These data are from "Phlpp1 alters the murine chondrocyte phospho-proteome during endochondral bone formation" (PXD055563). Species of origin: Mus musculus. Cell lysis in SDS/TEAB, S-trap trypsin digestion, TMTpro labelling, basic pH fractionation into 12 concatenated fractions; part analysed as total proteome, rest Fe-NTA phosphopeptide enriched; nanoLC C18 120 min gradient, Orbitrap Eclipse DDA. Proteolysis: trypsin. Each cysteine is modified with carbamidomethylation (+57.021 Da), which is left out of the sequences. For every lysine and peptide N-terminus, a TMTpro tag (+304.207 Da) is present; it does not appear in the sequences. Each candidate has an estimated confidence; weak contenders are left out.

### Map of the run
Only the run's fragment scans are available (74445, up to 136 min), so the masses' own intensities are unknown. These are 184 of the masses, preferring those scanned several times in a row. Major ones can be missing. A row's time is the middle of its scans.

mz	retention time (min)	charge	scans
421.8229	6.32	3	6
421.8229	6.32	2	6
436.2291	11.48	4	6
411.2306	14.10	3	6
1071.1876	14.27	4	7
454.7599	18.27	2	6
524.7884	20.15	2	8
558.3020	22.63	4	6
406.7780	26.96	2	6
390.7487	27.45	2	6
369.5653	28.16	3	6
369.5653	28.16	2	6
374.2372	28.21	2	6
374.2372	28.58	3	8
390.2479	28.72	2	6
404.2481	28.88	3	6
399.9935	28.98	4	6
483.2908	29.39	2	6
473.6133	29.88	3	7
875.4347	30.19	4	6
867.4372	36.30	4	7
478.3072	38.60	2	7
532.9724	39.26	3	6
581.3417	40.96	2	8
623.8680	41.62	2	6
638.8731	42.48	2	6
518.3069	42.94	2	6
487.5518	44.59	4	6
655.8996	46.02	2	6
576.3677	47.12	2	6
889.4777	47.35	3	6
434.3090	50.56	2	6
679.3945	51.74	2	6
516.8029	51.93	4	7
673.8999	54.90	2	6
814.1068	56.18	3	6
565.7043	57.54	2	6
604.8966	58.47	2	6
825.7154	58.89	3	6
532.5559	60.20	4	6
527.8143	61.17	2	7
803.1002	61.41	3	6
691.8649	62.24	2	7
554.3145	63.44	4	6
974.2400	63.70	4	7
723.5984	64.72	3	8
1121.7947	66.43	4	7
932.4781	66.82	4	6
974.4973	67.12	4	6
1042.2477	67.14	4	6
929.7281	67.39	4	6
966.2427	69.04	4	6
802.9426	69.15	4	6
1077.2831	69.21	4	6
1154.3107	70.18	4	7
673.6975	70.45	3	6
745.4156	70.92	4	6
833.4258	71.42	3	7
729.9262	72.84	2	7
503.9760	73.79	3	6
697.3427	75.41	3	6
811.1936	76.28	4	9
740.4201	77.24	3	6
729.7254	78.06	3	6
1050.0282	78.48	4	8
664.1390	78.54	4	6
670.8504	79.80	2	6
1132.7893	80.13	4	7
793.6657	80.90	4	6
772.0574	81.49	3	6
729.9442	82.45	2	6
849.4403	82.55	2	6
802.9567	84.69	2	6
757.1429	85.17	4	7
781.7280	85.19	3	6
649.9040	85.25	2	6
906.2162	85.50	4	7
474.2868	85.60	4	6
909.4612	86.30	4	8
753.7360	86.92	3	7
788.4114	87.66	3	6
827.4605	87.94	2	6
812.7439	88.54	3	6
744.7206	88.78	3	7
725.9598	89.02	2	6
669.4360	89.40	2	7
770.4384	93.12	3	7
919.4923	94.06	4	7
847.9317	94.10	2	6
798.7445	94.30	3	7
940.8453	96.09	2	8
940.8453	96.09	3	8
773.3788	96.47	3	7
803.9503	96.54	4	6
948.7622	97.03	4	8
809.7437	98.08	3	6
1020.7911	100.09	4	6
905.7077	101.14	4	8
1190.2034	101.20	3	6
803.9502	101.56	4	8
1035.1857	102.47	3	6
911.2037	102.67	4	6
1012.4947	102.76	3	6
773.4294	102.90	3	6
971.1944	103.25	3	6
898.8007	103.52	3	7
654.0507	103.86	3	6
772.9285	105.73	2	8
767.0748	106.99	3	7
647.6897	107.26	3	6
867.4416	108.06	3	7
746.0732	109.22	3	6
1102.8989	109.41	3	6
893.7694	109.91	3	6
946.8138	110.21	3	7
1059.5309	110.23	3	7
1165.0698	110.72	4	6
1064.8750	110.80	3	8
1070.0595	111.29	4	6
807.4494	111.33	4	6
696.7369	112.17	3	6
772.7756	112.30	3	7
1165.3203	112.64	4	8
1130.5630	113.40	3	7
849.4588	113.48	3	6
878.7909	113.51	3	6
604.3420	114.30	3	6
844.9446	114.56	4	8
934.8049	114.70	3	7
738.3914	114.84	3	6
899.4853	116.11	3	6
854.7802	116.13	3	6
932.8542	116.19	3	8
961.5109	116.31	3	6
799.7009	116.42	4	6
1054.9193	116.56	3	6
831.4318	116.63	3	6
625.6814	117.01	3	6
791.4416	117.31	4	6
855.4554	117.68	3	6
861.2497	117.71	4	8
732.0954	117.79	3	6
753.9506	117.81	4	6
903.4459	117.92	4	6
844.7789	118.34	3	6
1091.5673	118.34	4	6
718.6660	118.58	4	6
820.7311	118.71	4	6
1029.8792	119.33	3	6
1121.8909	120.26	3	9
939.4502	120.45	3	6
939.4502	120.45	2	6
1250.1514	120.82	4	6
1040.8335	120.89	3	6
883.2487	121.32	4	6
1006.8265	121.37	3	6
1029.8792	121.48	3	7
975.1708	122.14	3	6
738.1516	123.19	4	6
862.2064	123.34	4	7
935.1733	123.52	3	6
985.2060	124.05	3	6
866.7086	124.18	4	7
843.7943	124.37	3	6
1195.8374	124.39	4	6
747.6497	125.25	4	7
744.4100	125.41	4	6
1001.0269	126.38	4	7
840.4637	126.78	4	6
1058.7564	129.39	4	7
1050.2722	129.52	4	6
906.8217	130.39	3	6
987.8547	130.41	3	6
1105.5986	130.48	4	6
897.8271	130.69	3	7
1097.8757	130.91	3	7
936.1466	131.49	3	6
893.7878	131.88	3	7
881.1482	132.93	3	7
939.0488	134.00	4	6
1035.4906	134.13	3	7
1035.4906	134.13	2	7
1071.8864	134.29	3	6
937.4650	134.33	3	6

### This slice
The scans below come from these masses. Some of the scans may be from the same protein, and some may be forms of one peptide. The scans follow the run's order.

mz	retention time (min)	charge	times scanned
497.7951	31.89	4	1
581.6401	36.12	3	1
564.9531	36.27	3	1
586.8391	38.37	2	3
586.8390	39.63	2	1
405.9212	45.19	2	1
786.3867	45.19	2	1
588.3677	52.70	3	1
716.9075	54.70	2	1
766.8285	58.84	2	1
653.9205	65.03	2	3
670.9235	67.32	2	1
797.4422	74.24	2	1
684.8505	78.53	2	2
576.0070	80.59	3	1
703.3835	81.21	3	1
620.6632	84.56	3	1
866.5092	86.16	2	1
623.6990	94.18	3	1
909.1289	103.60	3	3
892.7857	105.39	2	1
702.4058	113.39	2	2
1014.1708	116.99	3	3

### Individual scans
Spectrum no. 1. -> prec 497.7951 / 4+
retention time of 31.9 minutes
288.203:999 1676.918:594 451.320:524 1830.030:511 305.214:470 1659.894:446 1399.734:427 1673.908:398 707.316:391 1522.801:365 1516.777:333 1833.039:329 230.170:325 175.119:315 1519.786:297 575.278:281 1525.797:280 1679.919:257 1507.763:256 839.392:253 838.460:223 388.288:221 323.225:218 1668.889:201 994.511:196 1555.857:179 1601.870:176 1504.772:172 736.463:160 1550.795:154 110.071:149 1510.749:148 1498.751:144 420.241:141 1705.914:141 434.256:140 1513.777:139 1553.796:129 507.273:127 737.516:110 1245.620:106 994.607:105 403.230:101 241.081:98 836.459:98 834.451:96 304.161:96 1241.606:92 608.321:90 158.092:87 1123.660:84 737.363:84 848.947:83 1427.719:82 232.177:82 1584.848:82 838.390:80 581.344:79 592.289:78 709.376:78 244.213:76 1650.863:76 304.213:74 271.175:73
Peak annotations: y(2)(2+) (304.213), cleaved tag (305.214), y(1) (451.320), y(3) (736.463), b(1) (737.516), b(4) (1123.660)
Call: KQEEEERK (probable, 90%)
From: Unconventional myosin-VI (Myo6, Q64331) (or a close relative)

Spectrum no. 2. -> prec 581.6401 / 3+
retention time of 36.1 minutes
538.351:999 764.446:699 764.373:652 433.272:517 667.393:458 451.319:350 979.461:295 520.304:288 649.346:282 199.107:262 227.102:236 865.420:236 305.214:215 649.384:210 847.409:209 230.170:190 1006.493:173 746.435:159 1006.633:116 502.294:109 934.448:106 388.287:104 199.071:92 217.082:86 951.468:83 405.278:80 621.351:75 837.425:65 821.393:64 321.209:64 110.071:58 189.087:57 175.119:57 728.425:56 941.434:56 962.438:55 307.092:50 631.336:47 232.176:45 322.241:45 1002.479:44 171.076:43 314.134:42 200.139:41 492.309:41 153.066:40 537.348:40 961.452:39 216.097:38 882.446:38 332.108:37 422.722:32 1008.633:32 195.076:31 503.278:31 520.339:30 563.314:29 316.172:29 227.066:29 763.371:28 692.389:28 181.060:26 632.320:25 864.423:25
Peak annotations: internal-SE-28 (189.087), internal-SE-18 (199.071), internal-PE-28 (199.107), internal-TN (216.097), internal-SE (217.082), internal-PE (227.102), cleaved tag (305.214), internal-PES (314.134), internal-SED (332.108), a(1) (405.278), b(1) (433.272), y(1) (451.319), a(2) (492.309), b(2)-18 (502.294), b(2)-17 (503.278), b(2) (520.304), y(2)-18 (520.339), y(2) (538.351), a(3) (621.351), b(3)-18 (631.336), b(3)-17 (632.320), b(3) (649.346), y(3)-18 (649.384), y(3) (667.393), y(4)-18 (746.435), b(4) (764.373), y(4) (764.446), a(5) (837.425), b(5)-18 (847.409), b(5) (865.420), a(6) (951.468), b(6)-18 (961.452), b(6)-17 (962.438), b(6) (979.461)
Call: QSEDTNPESK (secure, 99%)
From: Luc7-like protein 3 (Luc7l3, Q5SUF2)

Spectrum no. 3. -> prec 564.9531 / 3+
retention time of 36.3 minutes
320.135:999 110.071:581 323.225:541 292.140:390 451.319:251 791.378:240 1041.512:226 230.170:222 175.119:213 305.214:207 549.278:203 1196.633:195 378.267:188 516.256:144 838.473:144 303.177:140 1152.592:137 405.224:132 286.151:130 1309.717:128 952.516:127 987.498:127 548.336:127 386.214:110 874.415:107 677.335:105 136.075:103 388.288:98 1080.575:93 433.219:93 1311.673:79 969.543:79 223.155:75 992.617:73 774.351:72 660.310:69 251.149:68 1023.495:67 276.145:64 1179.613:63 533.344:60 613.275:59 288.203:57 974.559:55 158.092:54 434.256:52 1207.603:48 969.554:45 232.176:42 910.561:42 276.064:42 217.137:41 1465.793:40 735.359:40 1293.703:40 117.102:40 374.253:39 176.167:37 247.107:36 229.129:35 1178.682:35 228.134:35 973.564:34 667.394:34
Peak annotations: immonium H (110.071), immonium Y (136.075), y(1)-17 (158.092), y(1) (175.119), y(2)-17 (286.151), y(2) (303.177), cleaved tag (305.214), y(3)-64 (386.214), y(4)-64 (549.278), y(4) (613.275), y(5)-64 (660.310), y(6)-64 (774.351), b(5)-17 (838.473), b(6)-17 (952.516), b(6) (969.543), b(7) (1080.575)
Call: QAHLTNQ[Ammonia-loss]YM[Oxidation]QR (outside chance, 25%); or Q[Ammonia-loss]AHLTNQYM[Oxidation]QR (outside chance, 10%); or anything else (favoured, 65%)
From: Polyadenylate-binding protein 1 (Pabpc1, P29341), if the peptide is right

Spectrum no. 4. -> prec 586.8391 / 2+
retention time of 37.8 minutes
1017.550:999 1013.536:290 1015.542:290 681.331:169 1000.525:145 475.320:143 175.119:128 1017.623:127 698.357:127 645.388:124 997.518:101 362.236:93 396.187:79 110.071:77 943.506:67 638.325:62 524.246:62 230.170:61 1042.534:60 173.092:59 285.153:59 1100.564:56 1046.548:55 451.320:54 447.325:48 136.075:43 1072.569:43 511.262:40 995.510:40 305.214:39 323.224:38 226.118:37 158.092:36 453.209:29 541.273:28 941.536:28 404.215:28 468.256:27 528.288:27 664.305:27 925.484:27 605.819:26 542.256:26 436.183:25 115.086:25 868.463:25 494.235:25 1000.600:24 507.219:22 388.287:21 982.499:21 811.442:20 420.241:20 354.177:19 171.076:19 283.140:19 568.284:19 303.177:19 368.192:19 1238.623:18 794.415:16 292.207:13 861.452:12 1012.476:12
Peak annotations: none made
Call: not identified

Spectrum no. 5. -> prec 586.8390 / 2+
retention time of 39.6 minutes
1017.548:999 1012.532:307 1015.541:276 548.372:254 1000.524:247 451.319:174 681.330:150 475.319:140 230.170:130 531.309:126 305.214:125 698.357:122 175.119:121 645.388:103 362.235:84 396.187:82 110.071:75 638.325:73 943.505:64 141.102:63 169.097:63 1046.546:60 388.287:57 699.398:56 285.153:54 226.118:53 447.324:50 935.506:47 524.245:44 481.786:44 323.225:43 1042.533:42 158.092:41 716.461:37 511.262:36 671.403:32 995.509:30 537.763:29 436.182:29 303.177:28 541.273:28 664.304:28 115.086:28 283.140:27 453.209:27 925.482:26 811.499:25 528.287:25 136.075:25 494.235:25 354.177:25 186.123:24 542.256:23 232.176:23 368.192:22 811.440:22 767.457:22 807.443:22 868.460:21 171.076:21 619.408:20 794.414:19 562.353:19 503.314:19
Peak annotations: none made
Call: unidentified

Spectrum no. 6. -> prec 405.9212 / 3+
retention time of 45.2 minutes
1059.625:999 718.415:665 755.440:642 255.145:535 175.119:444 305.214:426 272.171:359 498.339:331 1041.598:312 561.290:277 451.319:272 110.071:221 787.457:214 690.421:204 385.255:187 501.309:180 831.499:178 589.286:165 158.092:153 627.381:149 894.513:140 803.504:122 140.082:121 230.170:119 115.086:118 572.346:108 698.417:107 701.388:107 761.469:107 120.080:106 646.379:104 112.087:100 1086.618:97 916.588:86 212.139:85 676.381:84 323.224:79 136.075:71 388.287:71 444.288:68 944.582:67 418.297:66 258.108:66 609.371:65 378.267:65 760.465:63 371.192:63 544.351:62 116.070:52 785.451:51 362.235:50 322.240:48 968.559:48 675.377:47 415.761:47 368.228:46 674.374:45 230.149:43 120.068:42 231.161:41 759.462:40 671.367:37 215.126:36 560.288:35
Peak annotations: immonium R-17 (112.087), y(1)-17 (158.092), y(1) (175.119), b(1)(2+) (231.161), y(2)-17 (255.145), internal-GAE (258.108), y(2) (272.171), cleaved tag (305.214), y(3)-17 (368.228), internal-GAEI (371.192), y(3) (385.255), y(4) (498.339), b(2)-17 (501.309), b(3)-17 (572.346), y(5)-18 (609.371), y(5) (627.381), a(4) (690.421), y(6) (698.417), b(4)-17 (701.388), b(4) (718.415), y(7) (755.440), a(5) (803.504), b(5) (831.499), a(6) (916.588), b(6) (944.582)
Call: RGAEILPR (secure, 99%)
From: Unconventional myosin-VI (Myo6, Q64331)

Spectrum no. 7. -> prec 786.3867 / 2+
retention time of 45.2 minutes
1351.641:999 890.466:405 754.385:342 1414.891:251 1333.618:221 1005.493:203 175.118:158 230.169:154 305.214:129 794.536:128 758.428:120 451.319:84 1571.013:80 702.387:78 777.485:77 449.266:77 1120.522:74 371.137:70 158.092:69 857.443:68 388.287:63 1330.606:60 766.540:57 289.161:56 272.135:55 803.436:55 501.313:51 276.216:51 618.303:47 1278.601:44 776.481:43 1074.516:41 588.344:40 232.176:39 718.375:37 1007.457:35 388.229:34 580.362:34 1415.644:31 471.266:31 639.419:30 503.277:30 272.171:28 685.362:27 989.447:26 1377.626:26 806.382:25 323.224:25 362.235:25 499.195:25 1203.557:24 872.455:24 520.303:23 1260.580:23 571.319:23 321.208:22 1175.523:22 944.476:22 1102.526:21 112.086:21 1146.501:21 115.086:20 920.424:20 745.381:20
Peak annotations: immonium R-17 (112.086), y(1)-17 (158.092), y(1) (175.118), y(3)-17 (272.135), y(3) (289.161), cleaved tag (305.214), y(4) (388.229), y(5) (501.313), b(2)-64 (503.277), y(6)-17 (571.319), y(6) (588.344), b(3)-64 (618.303), y(7)-17 (685.362), y(7) (702.387), p-64(2+) (754.385), y(8) (803.436), b(5)-64 (806.382), y(9)-18 (872.455), y(9) (890.466), b(6)-64 (920.424), y(10) (1005.493), b(7)-64 (1007.457), y(11) (1120.522)
Call: M[Oxidation]DDSTNSLVGGR (secure, 99%)
From: Starch-binding domain-containing protein 1 (Stbd1, Q8C7E7)

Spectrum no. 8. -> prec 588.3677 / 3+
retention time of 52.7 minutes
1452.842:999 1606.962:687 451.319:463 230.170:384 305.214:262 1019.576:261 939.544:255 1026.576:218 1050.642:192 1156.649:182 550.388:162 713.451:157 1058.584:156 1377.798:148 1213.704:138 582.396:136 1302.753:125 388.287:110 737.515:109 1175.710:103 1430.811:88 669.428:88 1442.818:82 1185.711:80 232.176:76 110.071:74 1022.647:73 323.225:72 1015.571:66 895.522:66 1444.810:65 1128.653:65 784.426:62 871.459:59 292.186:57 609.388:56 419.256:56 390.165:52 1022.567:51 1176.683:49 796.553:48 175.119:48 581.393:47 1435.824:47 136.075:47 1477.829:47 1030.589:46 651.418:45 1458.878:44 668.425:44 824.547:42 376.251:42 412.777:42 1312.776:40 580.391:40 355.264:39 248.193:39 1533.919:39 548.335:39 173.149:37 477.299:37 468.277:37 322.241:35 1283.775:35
Peak annotations: immonium Y (136.075), cleaved tag (305.214), internal-PEY (390.165), b(2)(2+) (412.777), y(1) (451.319), y(2) (550.388), y(3) (713.451), b(1) (737.515), a(2) (796.553), b(2) (824.547), y(5) (939.544), a(4) (1022.647), y(6) (1026.576), b(4) (1050.642), a(5) (1185.711), b(5) (1213.704), b(6) (1312.776)
Call: KSPEYVK (secure, 99%)
From: Unconventional myosin-VI (Myo6, Q64331)

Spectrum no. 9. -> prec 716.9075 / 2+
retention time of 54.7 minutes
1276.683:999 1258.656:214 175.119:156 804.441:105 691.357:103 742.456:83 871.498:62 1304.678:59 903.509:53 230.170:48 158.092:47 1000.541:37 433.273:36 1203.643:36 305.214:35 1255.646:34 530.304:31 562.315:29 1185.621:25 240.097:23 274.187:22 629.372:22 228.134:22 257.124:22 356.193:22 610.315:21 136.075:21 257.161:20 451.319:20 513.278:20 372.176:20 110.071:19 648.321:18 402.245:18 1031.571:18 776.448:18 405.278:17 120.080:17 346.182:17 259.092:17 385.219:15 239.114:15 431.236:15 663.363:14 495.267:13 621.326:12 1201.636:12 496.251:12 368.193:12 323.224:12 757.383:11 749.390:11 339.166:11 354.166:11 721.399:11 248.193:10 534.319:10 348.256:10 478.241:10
Peak annotations: y(1)-17 (158.092), y(1) (175.119), y(2)-17 (257.161), y(2) (274.187), cleaved tag (305.214), internal-EEL-18 (354.166), internal-VQQ (356.193), internal-EEL (372.176), y(3)-17 (385.219), y(3) (402.245), a(1) (405.278), b(1) (433.273), y(4)-17 (513.278), y(4) (530.304), a(2) (534.319), b(2) (562.315), y(5) (629.372), a(3) (663.363), b(3) (691.357), y(6) (742.456), a(4) (776.448), b(4) (804.441), y(7) (871.498), b(5) (903.509), y(8) (1000.541), b(6) (1031.571)
Call: QEELVQQVR (secure, 99%)
From: Methyl-CpG-binding domain protein 3 (Mbd3, Q9Z2D8)

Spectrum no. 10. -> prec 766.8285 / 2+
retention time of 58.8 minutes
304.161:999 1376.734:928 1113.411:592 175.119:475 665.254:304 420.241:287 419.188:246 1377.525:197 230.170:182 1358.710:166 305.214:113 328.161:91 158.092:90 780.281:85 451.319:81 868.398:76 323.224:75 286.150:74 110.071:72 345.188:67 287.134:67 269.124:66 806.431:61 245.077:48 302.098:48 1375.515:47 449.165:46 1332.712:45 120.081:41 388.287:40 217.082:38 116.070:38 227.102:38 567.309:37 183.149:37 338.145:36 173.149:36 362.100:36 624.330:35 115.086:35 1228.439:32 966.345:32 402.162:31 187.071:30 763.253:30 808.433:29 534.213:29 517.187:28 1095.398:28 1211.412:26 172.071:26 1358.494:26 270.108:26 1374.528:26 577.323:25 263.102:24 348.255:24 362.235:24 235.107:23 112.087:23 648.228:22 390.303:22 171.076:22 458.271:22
Peak annotations: immonium R-17 (112.087), immonium F (120.081), y(1)-17 (158.092), y(1) (175.119), internal-GE (187.071), internal-ED-28 (217.082), internal-ED (245.077), y(2)-18 (286.150), y(2)-17 (287.134), internal-GED (302.098), y(2) (304.161), cleaved tag (305.214), internal-DMD (362.100), y(3)-17 (402.162), y(3) (419.188), b(1) (420.241), internal-FGED (449.165), y(4)-17 (517.187), y(4) (534.213), b(2) (567.309), b(3) (624.330), y(5)-17 (648.228), y(5) (665.254), y(6)-17 (763.253), y(6) (780.281), b(5) (868.398), y(8) (966.345), y(9)-18 (1095.398), y(9) (1113.411)
Call: N[Deamidated]FGEDMDDER (secure, 99%)
From: Polyadenylate-binding protein 1 (Pabpc1, P29341)

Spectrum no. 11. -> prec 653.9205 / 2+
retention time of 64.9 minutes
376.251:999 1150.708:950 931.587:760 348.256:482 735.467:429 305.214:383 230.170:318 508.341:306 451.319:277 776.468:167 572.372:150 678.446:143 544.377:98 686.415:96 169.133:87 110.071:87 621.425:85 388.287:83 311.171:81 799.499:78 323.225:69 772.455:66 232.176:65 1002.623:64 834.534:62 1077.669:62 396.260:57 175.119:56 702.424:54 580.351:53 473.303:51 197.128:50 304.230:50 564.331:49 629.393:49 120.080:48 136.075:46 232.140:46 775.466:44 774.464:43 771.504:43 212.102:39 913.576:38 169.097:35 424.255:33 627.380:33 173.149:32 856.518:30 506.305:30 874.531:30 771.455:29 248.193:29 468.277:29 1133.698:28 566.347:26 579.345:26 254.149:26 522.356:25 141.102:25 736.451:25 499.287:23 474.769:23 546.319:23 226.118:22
Peak annotations: internal-PV-28 (169.133), internal-PV (197.128), internal-PVG (254.149), cleaved tag (305.214), internal-PVGG (311.171), a(1) (348.256), b(1) (376.251), internal-PVGGL (424.255), y(1) (451.319), b(2) (473.303), y(2) (508.341), a(3) (544.377), b(3) (572.372), y(3) (621.425), b(4) (629.393), y(4) (678.446), b(5) (686.415), y(5) (735.467), a(6) (771.504), b(6) (799.499), y(6) (834.534), b(7) (856.518), y(7) (931.587)
Call: APVGGLGK (secure, 99%)
From: Ubiquitin-protein ligase E3A (Ube3a, O08759)

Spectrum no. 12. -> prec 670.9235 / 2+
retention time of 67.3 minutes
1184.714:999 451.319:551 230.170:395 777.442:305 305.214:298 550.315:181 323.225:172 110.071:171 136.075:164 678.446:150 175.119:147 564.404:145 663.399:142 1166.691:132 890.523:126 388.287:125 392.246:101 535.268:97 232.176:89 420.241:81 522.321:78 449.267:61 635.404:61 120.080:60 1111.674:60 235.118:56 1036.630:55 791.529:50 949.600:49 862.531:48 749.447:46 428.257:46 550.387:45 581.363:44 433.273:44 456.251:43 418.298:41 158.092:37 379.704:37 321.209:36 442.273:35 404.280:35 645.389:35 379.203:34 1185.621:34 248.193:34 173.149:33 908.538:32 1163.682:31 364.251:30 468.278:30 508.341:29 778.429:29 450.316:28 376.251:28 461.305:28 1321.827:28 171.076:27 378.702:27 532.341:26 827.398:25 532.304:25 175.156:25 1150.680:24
Peak annotations: cleaved tag (305.214), a(1) (364.251), b(1) (392.246), b(2) (449.267), y(1) (451.319), a(3) (522.321), b(3)-18 (532.304), b(3) (550.315), y(2) (564.404), a(4) (635.404), b(4)-18 (645.389), b(4) (663.399), y(3) (678.446), a(5) (749.447), b(5) (777.442), y(4) (791.529), a(6) (862.531), b(6) (890.523), y(6) (949.600)
Call: SGTLNLK (secure, 99%)
From: RNA cytidine acetyltransferase (Nat10, Q8K224)

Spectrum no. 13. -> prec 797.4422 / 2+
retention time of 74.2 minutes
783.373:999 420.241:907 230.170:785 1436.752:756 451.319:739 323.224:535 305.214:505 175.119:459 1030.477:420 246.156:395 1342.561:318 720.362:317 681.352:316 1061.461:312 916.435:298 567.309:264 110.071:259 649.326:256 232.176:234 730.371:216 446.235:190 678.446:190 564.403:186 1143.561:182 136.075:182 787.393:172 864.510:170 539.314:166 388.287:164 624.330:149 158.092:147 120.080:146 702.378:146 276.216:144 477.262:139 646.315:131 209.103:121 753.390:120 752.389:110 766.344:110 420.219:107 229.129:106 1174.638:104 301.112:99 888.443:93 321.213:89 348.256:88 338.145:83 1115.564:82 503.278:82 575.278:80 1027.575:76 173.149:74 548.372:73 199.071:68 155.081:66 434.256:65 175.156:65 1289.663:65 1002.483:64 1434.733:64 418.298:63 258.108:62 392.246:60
Peak annotations: immonium F (120.080), immonium Y (136.075), internal-GEN (301.112), cleaved tag (305.214), a(1) (392.246), b(1) (420.241), y(1) (451.319), a(2) (539.314), y(2) (564.403), b(2) (567.309), y(3) (678.446), a(3) (702.378), b(3) (730.371), b(4) (787.393), y(5) (864.510), a(5) (888.443), b(5) (916.435), a(6) (1002.483), y(6) (1027.575), b(6) (1030.477), a(7) (1115.564), b(7) (1143.561), y(7) (1174.638)
Call: DFYGENIK (secure, 99%)
From: Aldehyde dehydrogenase family 3 member A2 (Aldh3a2, P47740)

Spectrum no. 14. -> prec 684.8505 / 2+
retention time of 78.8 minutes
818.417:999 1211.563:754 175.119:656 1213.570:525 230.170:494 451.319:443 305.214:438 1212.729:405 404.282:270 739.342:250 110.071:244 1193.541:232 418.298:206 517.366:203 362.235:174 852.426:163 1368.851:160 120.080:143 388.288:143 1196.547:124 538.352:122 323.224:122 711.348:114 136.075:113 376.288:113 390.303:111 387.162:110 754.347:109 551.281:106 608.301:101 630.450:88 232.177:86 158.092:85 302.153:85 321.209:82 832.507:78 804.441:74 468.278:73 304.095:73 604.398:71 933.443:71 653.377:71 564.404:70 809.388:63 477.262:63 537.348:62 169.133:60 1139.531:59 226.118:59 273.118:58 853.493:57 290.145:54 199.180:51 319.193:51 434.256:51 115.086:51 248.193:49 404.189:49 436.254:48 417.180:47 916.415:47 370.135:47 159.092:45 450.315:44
Peak annotations: y(1)-17 (158.092), y(1) (175.119), y(2)-17 (273.118), y(2) (290.145), internal-GML (302.153), internal-N[Deamidated]GM (304.095), cleaved tag (305.214), y(3)-17 (387.162), y(3) (404.189), internal-N[Deamidated]GML (417.180), b(1) (436.254), b(2) (551.281), b(3) (608.301), a(4) (711.348), b(4) (739.342), y(7) (818.417), b(5) (852.426), y(8)-17 (916.415), y(8) (933.443)
Call: MN[Deamidated]GMLLNDR (secure, 99%)
From: Polyadenylate-binding protein 1 (Pabpc1, P29341) (or a close relative)

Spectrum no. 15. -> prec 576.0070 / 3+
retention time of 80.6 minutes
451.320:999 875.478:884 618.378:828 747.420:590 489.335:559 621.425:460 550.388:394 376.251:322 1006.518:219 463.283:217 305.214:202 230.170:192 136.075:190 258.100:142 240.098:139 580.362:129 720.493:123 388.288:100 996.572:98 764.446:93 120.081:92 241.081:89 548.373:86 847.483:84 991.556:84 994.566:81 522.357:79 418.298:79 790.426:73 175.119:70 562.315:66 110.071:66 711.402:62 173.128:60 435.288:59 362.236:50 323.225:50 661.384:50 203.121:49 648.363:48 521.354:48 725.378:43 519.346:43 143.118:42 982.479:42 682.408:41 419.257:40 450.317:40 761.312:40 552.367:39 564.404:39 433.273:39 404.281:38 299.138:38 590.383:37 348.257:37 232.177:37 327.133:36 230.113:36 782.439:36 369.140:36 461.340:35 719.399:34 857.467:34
Peak annotations: cleaved tag (305.214), a(1) (348.257), b(1) (376.251), y(1) (451.320), a(2) (461.340), b(2) (489.335), y(2) (550.388), a(3) (590.383), b(3) (618.378), y(3) (621.425), y(4) (720.493), b(4) (747.420), a(5) (847.483), b(5)-18 (857.467), b(5) (875.478), b(6) (1006.518)
Call: AIEEQMVAVK (secure, 99%)
From: RNA cytidine acetyltransferase (Nat10, Q8K224)

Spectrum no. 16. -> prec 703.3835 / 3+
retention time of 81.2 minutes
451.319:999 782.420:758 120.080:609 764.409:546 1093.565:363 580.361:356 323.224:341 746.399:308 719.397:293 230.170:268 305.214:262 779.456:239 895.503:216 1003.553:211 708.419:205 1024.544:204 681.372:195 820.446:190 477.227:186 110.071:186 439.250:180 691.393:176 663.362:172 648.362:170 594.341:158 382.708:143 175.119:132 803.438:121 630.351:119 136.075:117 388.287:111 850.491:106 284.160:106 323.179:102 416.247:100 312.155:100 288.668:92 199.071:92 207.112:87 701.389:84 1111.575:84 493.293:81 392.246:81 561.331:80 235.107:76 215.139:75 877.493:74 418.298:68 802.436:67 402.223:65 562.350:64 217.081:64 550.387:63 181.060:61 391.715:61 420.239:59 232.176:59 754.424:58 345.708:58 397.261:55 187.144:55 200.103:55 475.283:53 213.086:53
Peak annotations: immonium F (120.080), internal-TI-28 (187.144), internal-ES-18 (199.071), internal-AQ (200.103), internal-SF-28 (207.112), internal-TI (215.139), internal-ES (217.081), internal-SF (235.107), cleaved tag (305.214), y(3)-18(2+) (345.708), b(1) (392.246), y(1) (451.319), b(2)-18 (475.283), b(2) (493.293), y(2)-18 (562.350), y(2) (580.361), b(3) (594.341), b(4)-18 (663.362), b(4) (681.372), y(3)-17 (691.393), y(3) (708.419), a(5) (754.424), b(5)-18 (764.409), y(4) (779.456), b(5) (782.420), y(5) (850.491), b(6)-18 (877.493), b(6) (895.503), b(7) (1024.544), b(8)-18 (1093.565), b(8) (1111.575)
Call: STTSTIESFAAQEK (secure, 99%)
From: Luc7-like protein 3 (Luc7l3, Q5SUF2)

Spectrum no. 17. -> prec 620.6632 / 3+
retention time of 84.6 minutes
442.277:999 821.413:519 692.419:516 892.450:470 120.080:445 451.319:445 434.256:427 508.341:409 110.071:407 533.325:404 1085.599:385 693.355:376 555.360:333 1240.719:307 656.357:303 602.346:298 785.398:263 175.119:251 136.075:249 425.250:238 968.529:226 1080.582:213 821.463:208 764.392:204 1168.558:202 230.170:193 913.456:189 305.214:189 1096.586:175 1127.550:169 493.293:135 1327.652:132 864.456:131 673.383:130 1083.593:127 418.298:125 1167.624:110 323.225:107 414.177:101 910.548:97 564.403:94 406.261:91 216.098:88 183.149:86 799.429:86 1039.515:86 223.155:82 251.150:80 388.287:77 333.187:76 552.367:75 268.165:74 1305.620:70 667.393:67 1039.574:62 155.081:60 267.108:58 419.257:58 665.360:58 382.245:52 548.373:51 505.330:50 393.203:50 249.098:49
Peak annotations: immonium H (110.071), immonium F (120.080), internal-PG (155.081), y(1) (175.119), internal-HL-28 (223.155), internal-EH-18 (249.098), internal-HL (251.150), internal-EH (267.108), internal-LPG (268.165), cleaved tag (305.214), a(1) (406.261), internal-FEH (414.177), y(4)-17 (425.250), b(1) (434.256), y(4) (442.277), a(2) (505.330), b(2) (533.325), y(5) (555.360), a(3) (665.360), y(6) (692.419), b(3) (693.355), b(4) (764.392), b(5) (821.413), y(7) (821.463), a(6) (864.456), b(6) (892.450), y(8) (968.529), b(7) (1039.515), y(9) (1039.574), y(10) (1096.586), y(11) (1167.624), b(8) (1168.558), b(9) (1305.620), y(12) (1327.652)
Call: EVCAGAFEHLPGLR (secure, 99%)
From: Trophoblast glycoprotein (Tpbg, Q9Z0L0)

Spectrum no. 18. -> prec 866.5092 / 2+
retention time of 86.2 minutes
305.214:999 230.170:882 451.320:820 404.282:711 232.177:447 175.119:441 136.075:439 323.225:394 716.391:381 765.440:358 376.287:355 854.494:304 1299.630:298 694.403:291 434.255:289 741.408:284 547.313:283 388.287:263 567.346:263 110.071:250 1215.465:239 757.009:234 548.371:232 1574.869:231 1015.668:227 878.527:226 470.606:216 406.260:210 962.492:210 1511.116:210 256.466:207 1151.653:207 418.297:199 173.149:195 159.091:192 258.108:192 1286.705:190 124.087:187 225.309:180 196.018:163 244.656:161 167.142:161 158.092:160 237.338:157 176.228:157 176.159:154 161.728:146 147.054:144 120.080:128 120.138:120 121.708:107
Peak annotations: immonium Y (136.075), cleaved tag (305.214), a(1) (376.287), b(1) (404.282), y(1) (451.320), b(2) (567.346), y(3) (694.403), b(4) (741.408), y(4) (765.440), b(5) (854.494), y(5) (878.527)
Call: VYSSLLANEK (secure, 99%)
From: Ubiquitin-protein ligase E3A (Ube3a, O08759)

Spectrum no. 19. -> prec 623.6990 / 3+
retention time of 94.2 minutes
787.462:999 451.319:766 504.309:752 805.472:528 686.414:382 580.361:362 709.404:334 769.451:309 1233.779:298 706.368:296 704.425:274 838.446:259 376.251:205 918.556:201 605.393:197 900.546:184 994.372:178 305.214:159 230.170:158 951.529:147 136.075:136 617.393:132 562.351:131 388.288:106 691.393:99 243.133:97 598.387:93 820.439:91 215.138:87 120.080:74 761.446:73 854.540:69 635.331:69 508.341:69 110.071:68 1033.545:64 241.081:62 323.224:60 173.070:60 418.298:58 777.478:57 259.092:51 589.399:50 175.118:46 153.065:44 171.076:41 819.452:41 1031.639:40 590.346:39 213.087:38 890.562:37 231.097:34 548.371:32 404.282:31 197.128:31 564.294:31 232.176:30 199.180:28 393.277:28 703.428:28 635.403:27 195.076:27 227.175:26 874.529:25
Peak annotations: internal-TI-18 (197.128), internal-IL-28 (199.180), internal-TI (215.138), internal-IL (227.175), internal-EE-28 (231.097), internal-EE-18 (241.081), internal-LE (243.133), internal-EE (259.092), cleaved tag (305.214), b(1) (376.251), y(1) (451.319), b(2) (504.309), y(2)-18 (562.351), y(2) (580.361), a(3) (589.399), b(3) (617.393), b(4)-18 (686.414), y(3)-18 (691.393), b(4) (704.425), y(3) (709.404), a(5) (777.478), b(5)-18 (787.462), b(5) (805.472), y(4)-18 (820.439), y(4) (838.446), a(6) (890.562), b(6)-18 (900.546), b(6) (918.556), y(5) (951.529), b(7) (1031.639)
Call: AQLSTILEEEK (secure, 99%)
From: Focal adhesion kinase 1 (Ptk2, P34152)

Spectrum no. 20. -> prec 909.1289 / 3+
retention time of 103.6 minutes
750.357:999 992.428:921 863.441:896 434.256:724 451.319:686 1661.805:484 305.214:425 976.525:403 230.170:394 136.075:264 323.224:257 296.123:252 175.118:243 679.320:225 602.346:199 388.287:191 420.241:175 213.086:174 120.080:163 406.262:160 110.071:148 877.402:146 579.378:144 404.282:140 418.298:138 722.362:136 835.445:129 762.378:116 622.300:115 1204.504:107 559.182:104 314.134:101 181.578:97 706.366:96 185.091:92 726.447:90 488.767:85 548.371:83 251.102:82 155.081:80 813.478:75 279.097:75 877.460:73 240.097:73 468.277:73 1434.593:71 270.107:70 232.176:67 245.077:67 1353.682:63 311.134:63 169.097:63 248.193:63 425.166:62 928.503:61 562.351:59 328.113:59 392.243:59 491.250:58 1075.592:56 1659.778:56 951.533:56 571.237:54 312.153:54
Peak annotations: immonium F (120.080), immonium Y (136.075), cleaved tag (305.214), a(1) (392.243), b(1) (420.241), y(1) (451.319), internal-LVYD (491.250), y(2)-17 (562.351), y(2) (579.378), b(3) (622.300), b(4) (679.320), a(5) (722.362), y(3) (726.447), b(5) (750.357), y(4) (813.478), a(6) (835.445), b(6) (863.441), y(5) (928.503), b(7) (976.525), b(8) (1075.592), b(10) (1353.682)
Call: DSN[Deamidated]GAILVYDVTDEDSFQK (secure, 98%)
From: Ras-related protein Rab-21 (Rab21, P35282)

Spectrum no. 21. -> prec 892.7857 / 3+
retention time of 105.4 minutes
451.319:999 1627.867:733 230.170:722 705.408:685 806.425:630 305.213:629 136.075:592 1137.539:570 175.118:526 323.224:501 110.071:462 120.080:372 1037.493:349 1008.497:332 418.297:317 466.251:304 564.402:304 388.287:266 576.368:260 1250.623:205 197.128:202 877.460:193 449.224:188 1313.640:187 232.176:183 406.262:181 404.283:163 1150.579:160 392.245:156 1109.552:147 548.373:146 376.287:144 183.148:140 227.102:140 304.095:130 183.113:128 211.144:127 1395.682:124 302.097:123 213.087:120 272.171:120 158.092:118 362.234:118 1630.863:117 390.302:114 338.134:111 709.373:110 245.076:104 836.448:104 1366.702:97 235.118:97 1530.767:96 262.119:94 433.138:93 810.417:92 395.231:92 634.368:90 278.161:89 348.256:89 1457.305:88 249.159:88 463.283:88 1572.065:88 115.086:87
Peak annotations: immonium H (110.071), immonium Y (136.075), y(1)-17 (158.092), y(1) (175.118), internal-VP (197.128), internal-DE (245.076), internal-GDE (302.097), internal-MGD (304.095), cleaved tag (305.213), b(1) (406.262), internal-EMGD (433.138), y(4)-17 (449.224), b(2) (463.283), y(4) (466.251), a(3) (548.373), b(3) (576.368), b(4) (705.408), y(7) (709.373), y(8) (806.425), b(5) (836.448), y(9) (877.460), b(7) (1008.497), y(10) (1037.493), a(8) (1109.552), b(8) (1137.539), y(11) (1150.579), b(9) (1250.623), y(12) (1313.640)
Call: TGLEMGDELLYLCAPGSVPGHR (secure, 99%)
From: Sushi domain containing 5 (Susd5, G3UW60)

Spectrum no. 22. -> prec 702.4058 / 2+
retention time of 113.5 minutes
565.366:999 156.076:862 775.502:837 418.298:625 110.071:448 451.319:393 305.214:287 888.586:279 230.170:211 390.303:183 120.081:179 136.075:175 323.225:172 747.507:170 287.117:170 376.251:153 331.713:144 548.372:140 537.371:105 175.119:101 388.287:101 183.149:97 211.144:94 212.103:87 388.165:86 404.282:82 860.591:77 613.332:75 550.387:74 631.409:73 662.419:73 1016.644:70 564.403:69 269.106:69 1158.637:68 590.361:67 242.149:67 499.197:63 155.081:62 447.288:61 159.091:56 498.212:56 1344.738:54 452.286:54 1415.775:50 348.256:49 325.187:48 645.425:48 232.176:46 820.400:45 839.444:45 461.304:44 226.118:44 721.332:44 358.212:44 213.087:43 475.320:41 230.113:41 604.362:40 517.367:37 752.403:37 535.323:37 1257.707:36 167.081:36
Peak annotations: immonium H (110.071), immonium F (120.081), y(1) (156.076), internal-PL-28 (183.149), internal-PL (211.144), internal-QT-18 (212.103), internal-QT (230.113), internal-IQ (242.149), y(2)-18 (269.106), y(2) (287.117), cleaved tag (305.214), internal-FPL (358.212), y(3) (388.165), a(1) (390.303), b(1) (418.298), internal-PLIQ (452.286), y(4)-18 (498.212), y(4)-17 (499.197), a(2) (537.371), b(2) (565.366), b(3) (662.419), a(4) (747.507), b(4) (775.502), y(7) (839.444), a(5) (860.591), b(5) (888.586), b(6) (1016.644)
Call: LFPLIQTMH (secure, 99%)
From: a variant or close relative of Polyadenylate-binding protein 1 (Pabpc1, P29341)

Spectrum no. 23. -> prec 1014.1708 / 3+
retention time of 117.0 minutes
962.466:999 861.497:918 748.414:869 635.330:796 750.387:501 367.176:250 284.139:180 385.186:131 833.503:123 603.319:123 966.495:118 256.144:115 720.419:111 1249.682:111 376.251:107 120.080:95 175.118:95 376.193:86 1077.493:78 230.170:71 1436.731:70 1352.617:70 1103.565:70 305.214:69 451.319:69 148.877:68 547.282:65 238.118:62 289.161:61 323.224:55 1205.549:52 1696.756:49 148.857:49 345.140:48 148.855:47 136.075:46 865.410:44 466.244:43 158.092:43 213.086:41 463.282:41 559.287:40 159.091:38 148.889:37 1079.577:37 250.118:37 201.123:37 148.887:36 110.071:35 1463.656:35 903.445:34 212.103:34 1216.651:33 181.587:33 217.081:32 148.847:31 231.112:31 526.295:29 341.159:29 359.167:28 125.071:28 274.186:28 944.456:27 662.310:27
Peak annotations: immonium F (120.080), y(1)-17 (158.092), immonium W (159.091), y(1) (175.118), internal-TV (201.123), internal-DP (213.086), internal-SE (217.081), internal-PW-28 (256.144), internal-PW (284.139), y(3) (289.161), cleaved tag (305.214), internal-SEQ (345.140), y(4)-17 (359.167), internal-PWT-18 (367.176), y(4) (376.193), b(1) (376.251), internal-PWT (385.186), b(2) (463.282), y(7) (603.319), b(4) (635.330), a(5) (720.419), b(5) (748.414), y(8) (750.387), a(6) (833.503), b(6) (861.497), y(9) (865.410), y(10)-18 (944.456), y(10) (962.466), y(11) (1077.493), y(12) (1205.549), y(13) (1352.617), y(14)-17 (1463.656), y(16) (1696.756)
Call: ASGDLIPWTVSEQFQDPDFGGLSGGR (secure, 99%)
From: RNA cytidine acetyltransferase (Nat10, Q8K224)

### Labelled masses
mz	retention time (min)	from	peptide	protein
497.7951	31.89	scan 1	KQEEEERK	Myo6 (or a close relative)
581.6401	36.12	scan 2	QSEDTNPESK	Luc7l3
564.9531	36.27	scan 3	QAHLTNQ[Ammonia-loss]YM[Oxidation]QR (only a guess)	Pabpc1, if the peptide is right
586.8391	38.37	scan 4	unassigned	-
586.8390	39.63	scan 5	unassigned	-
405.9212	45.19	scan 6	RGAEILPR	Myo6
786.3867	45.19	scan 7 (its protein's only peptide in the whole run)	M[Oxidation]DDSTNSLVGGR	Stbd1 (rests on one peptide)
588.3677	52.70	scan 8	KSPEYVK	Myo6
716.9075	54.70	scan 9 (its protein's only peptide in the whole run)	QEELVQQVR	Mbd3 (rests on one peptide)
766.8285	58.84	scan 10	N[Deamidated]FGEDMDDER	Pabpc1
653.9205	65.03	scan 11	APVGGLGK	Ube3a
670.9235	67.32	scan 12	SGTLNLK	Nat10
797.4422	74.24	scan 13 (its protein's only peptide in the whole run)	DFYGENIK	Aldh3a2 (rests on one peptide)
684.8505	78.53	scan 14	MN[Deamidated]GMLLNDR	Pabpc1 (or a close relative)
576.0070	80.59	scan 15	AIEEQMVAVK	Nat10
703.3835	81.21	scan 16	STTSTIESFAAQEK	Luc7l3
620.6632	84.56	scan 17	EVCAGAFEHLPGLR	Tpbg
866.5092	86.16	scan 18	VYSSLLANEK	Ube3a
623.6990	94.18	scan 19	AQLSTILEEEK	Ptk2
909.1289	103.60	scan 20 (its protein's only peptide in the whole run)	DSN[Deamidated]GAILVYDVTDEDSFQK	Rab21 (rests on one peptide)
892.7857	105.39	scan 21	TGLEMGDELLYLCAPGSVPGHR	Susd5
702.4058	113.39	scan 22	LFPLIQTMH	a variant or close relative of Pabpc1
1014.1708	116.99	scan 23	ASGDLIPWTVSEQFQDPDFGGLSGGR	Nat10

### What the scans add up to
- Scans 1, 6 and 8: 3 peptides of Unconventional myosin-VI (Myo6, Q64331). These scans cover residues 296-302, 965-972 and 1217-1224 of its 1262 residues. 1 of the peptides could also come from a close relative.
- Scans 2 and 16: 2 peptides of Luc7-like protein 3 (Luc7l3, Q5SUF2). These scans cover residues 174-187 and 399-408 of its 432 residues.
- Scans 10, 14 and 22: 3 peptides of Polyadenylate-binding protein 1 (Pabpc1, P29341) or of its close relatives. Scan 3 may belong here too.
- Scans 11 and 18: 2 peptides of Ubiquitin-protein ligase E3A (Ube3a, O08759). These scans cover residues 237-246 and 810-817 of its 870 residues.
- Scans 12, 15 and 23: 3 peptides of RNA cytidine acetyltransferase (Nat10, Q8K224). These scans cover residues 82-88, 600-625 and 913-922 of its 1024 residues.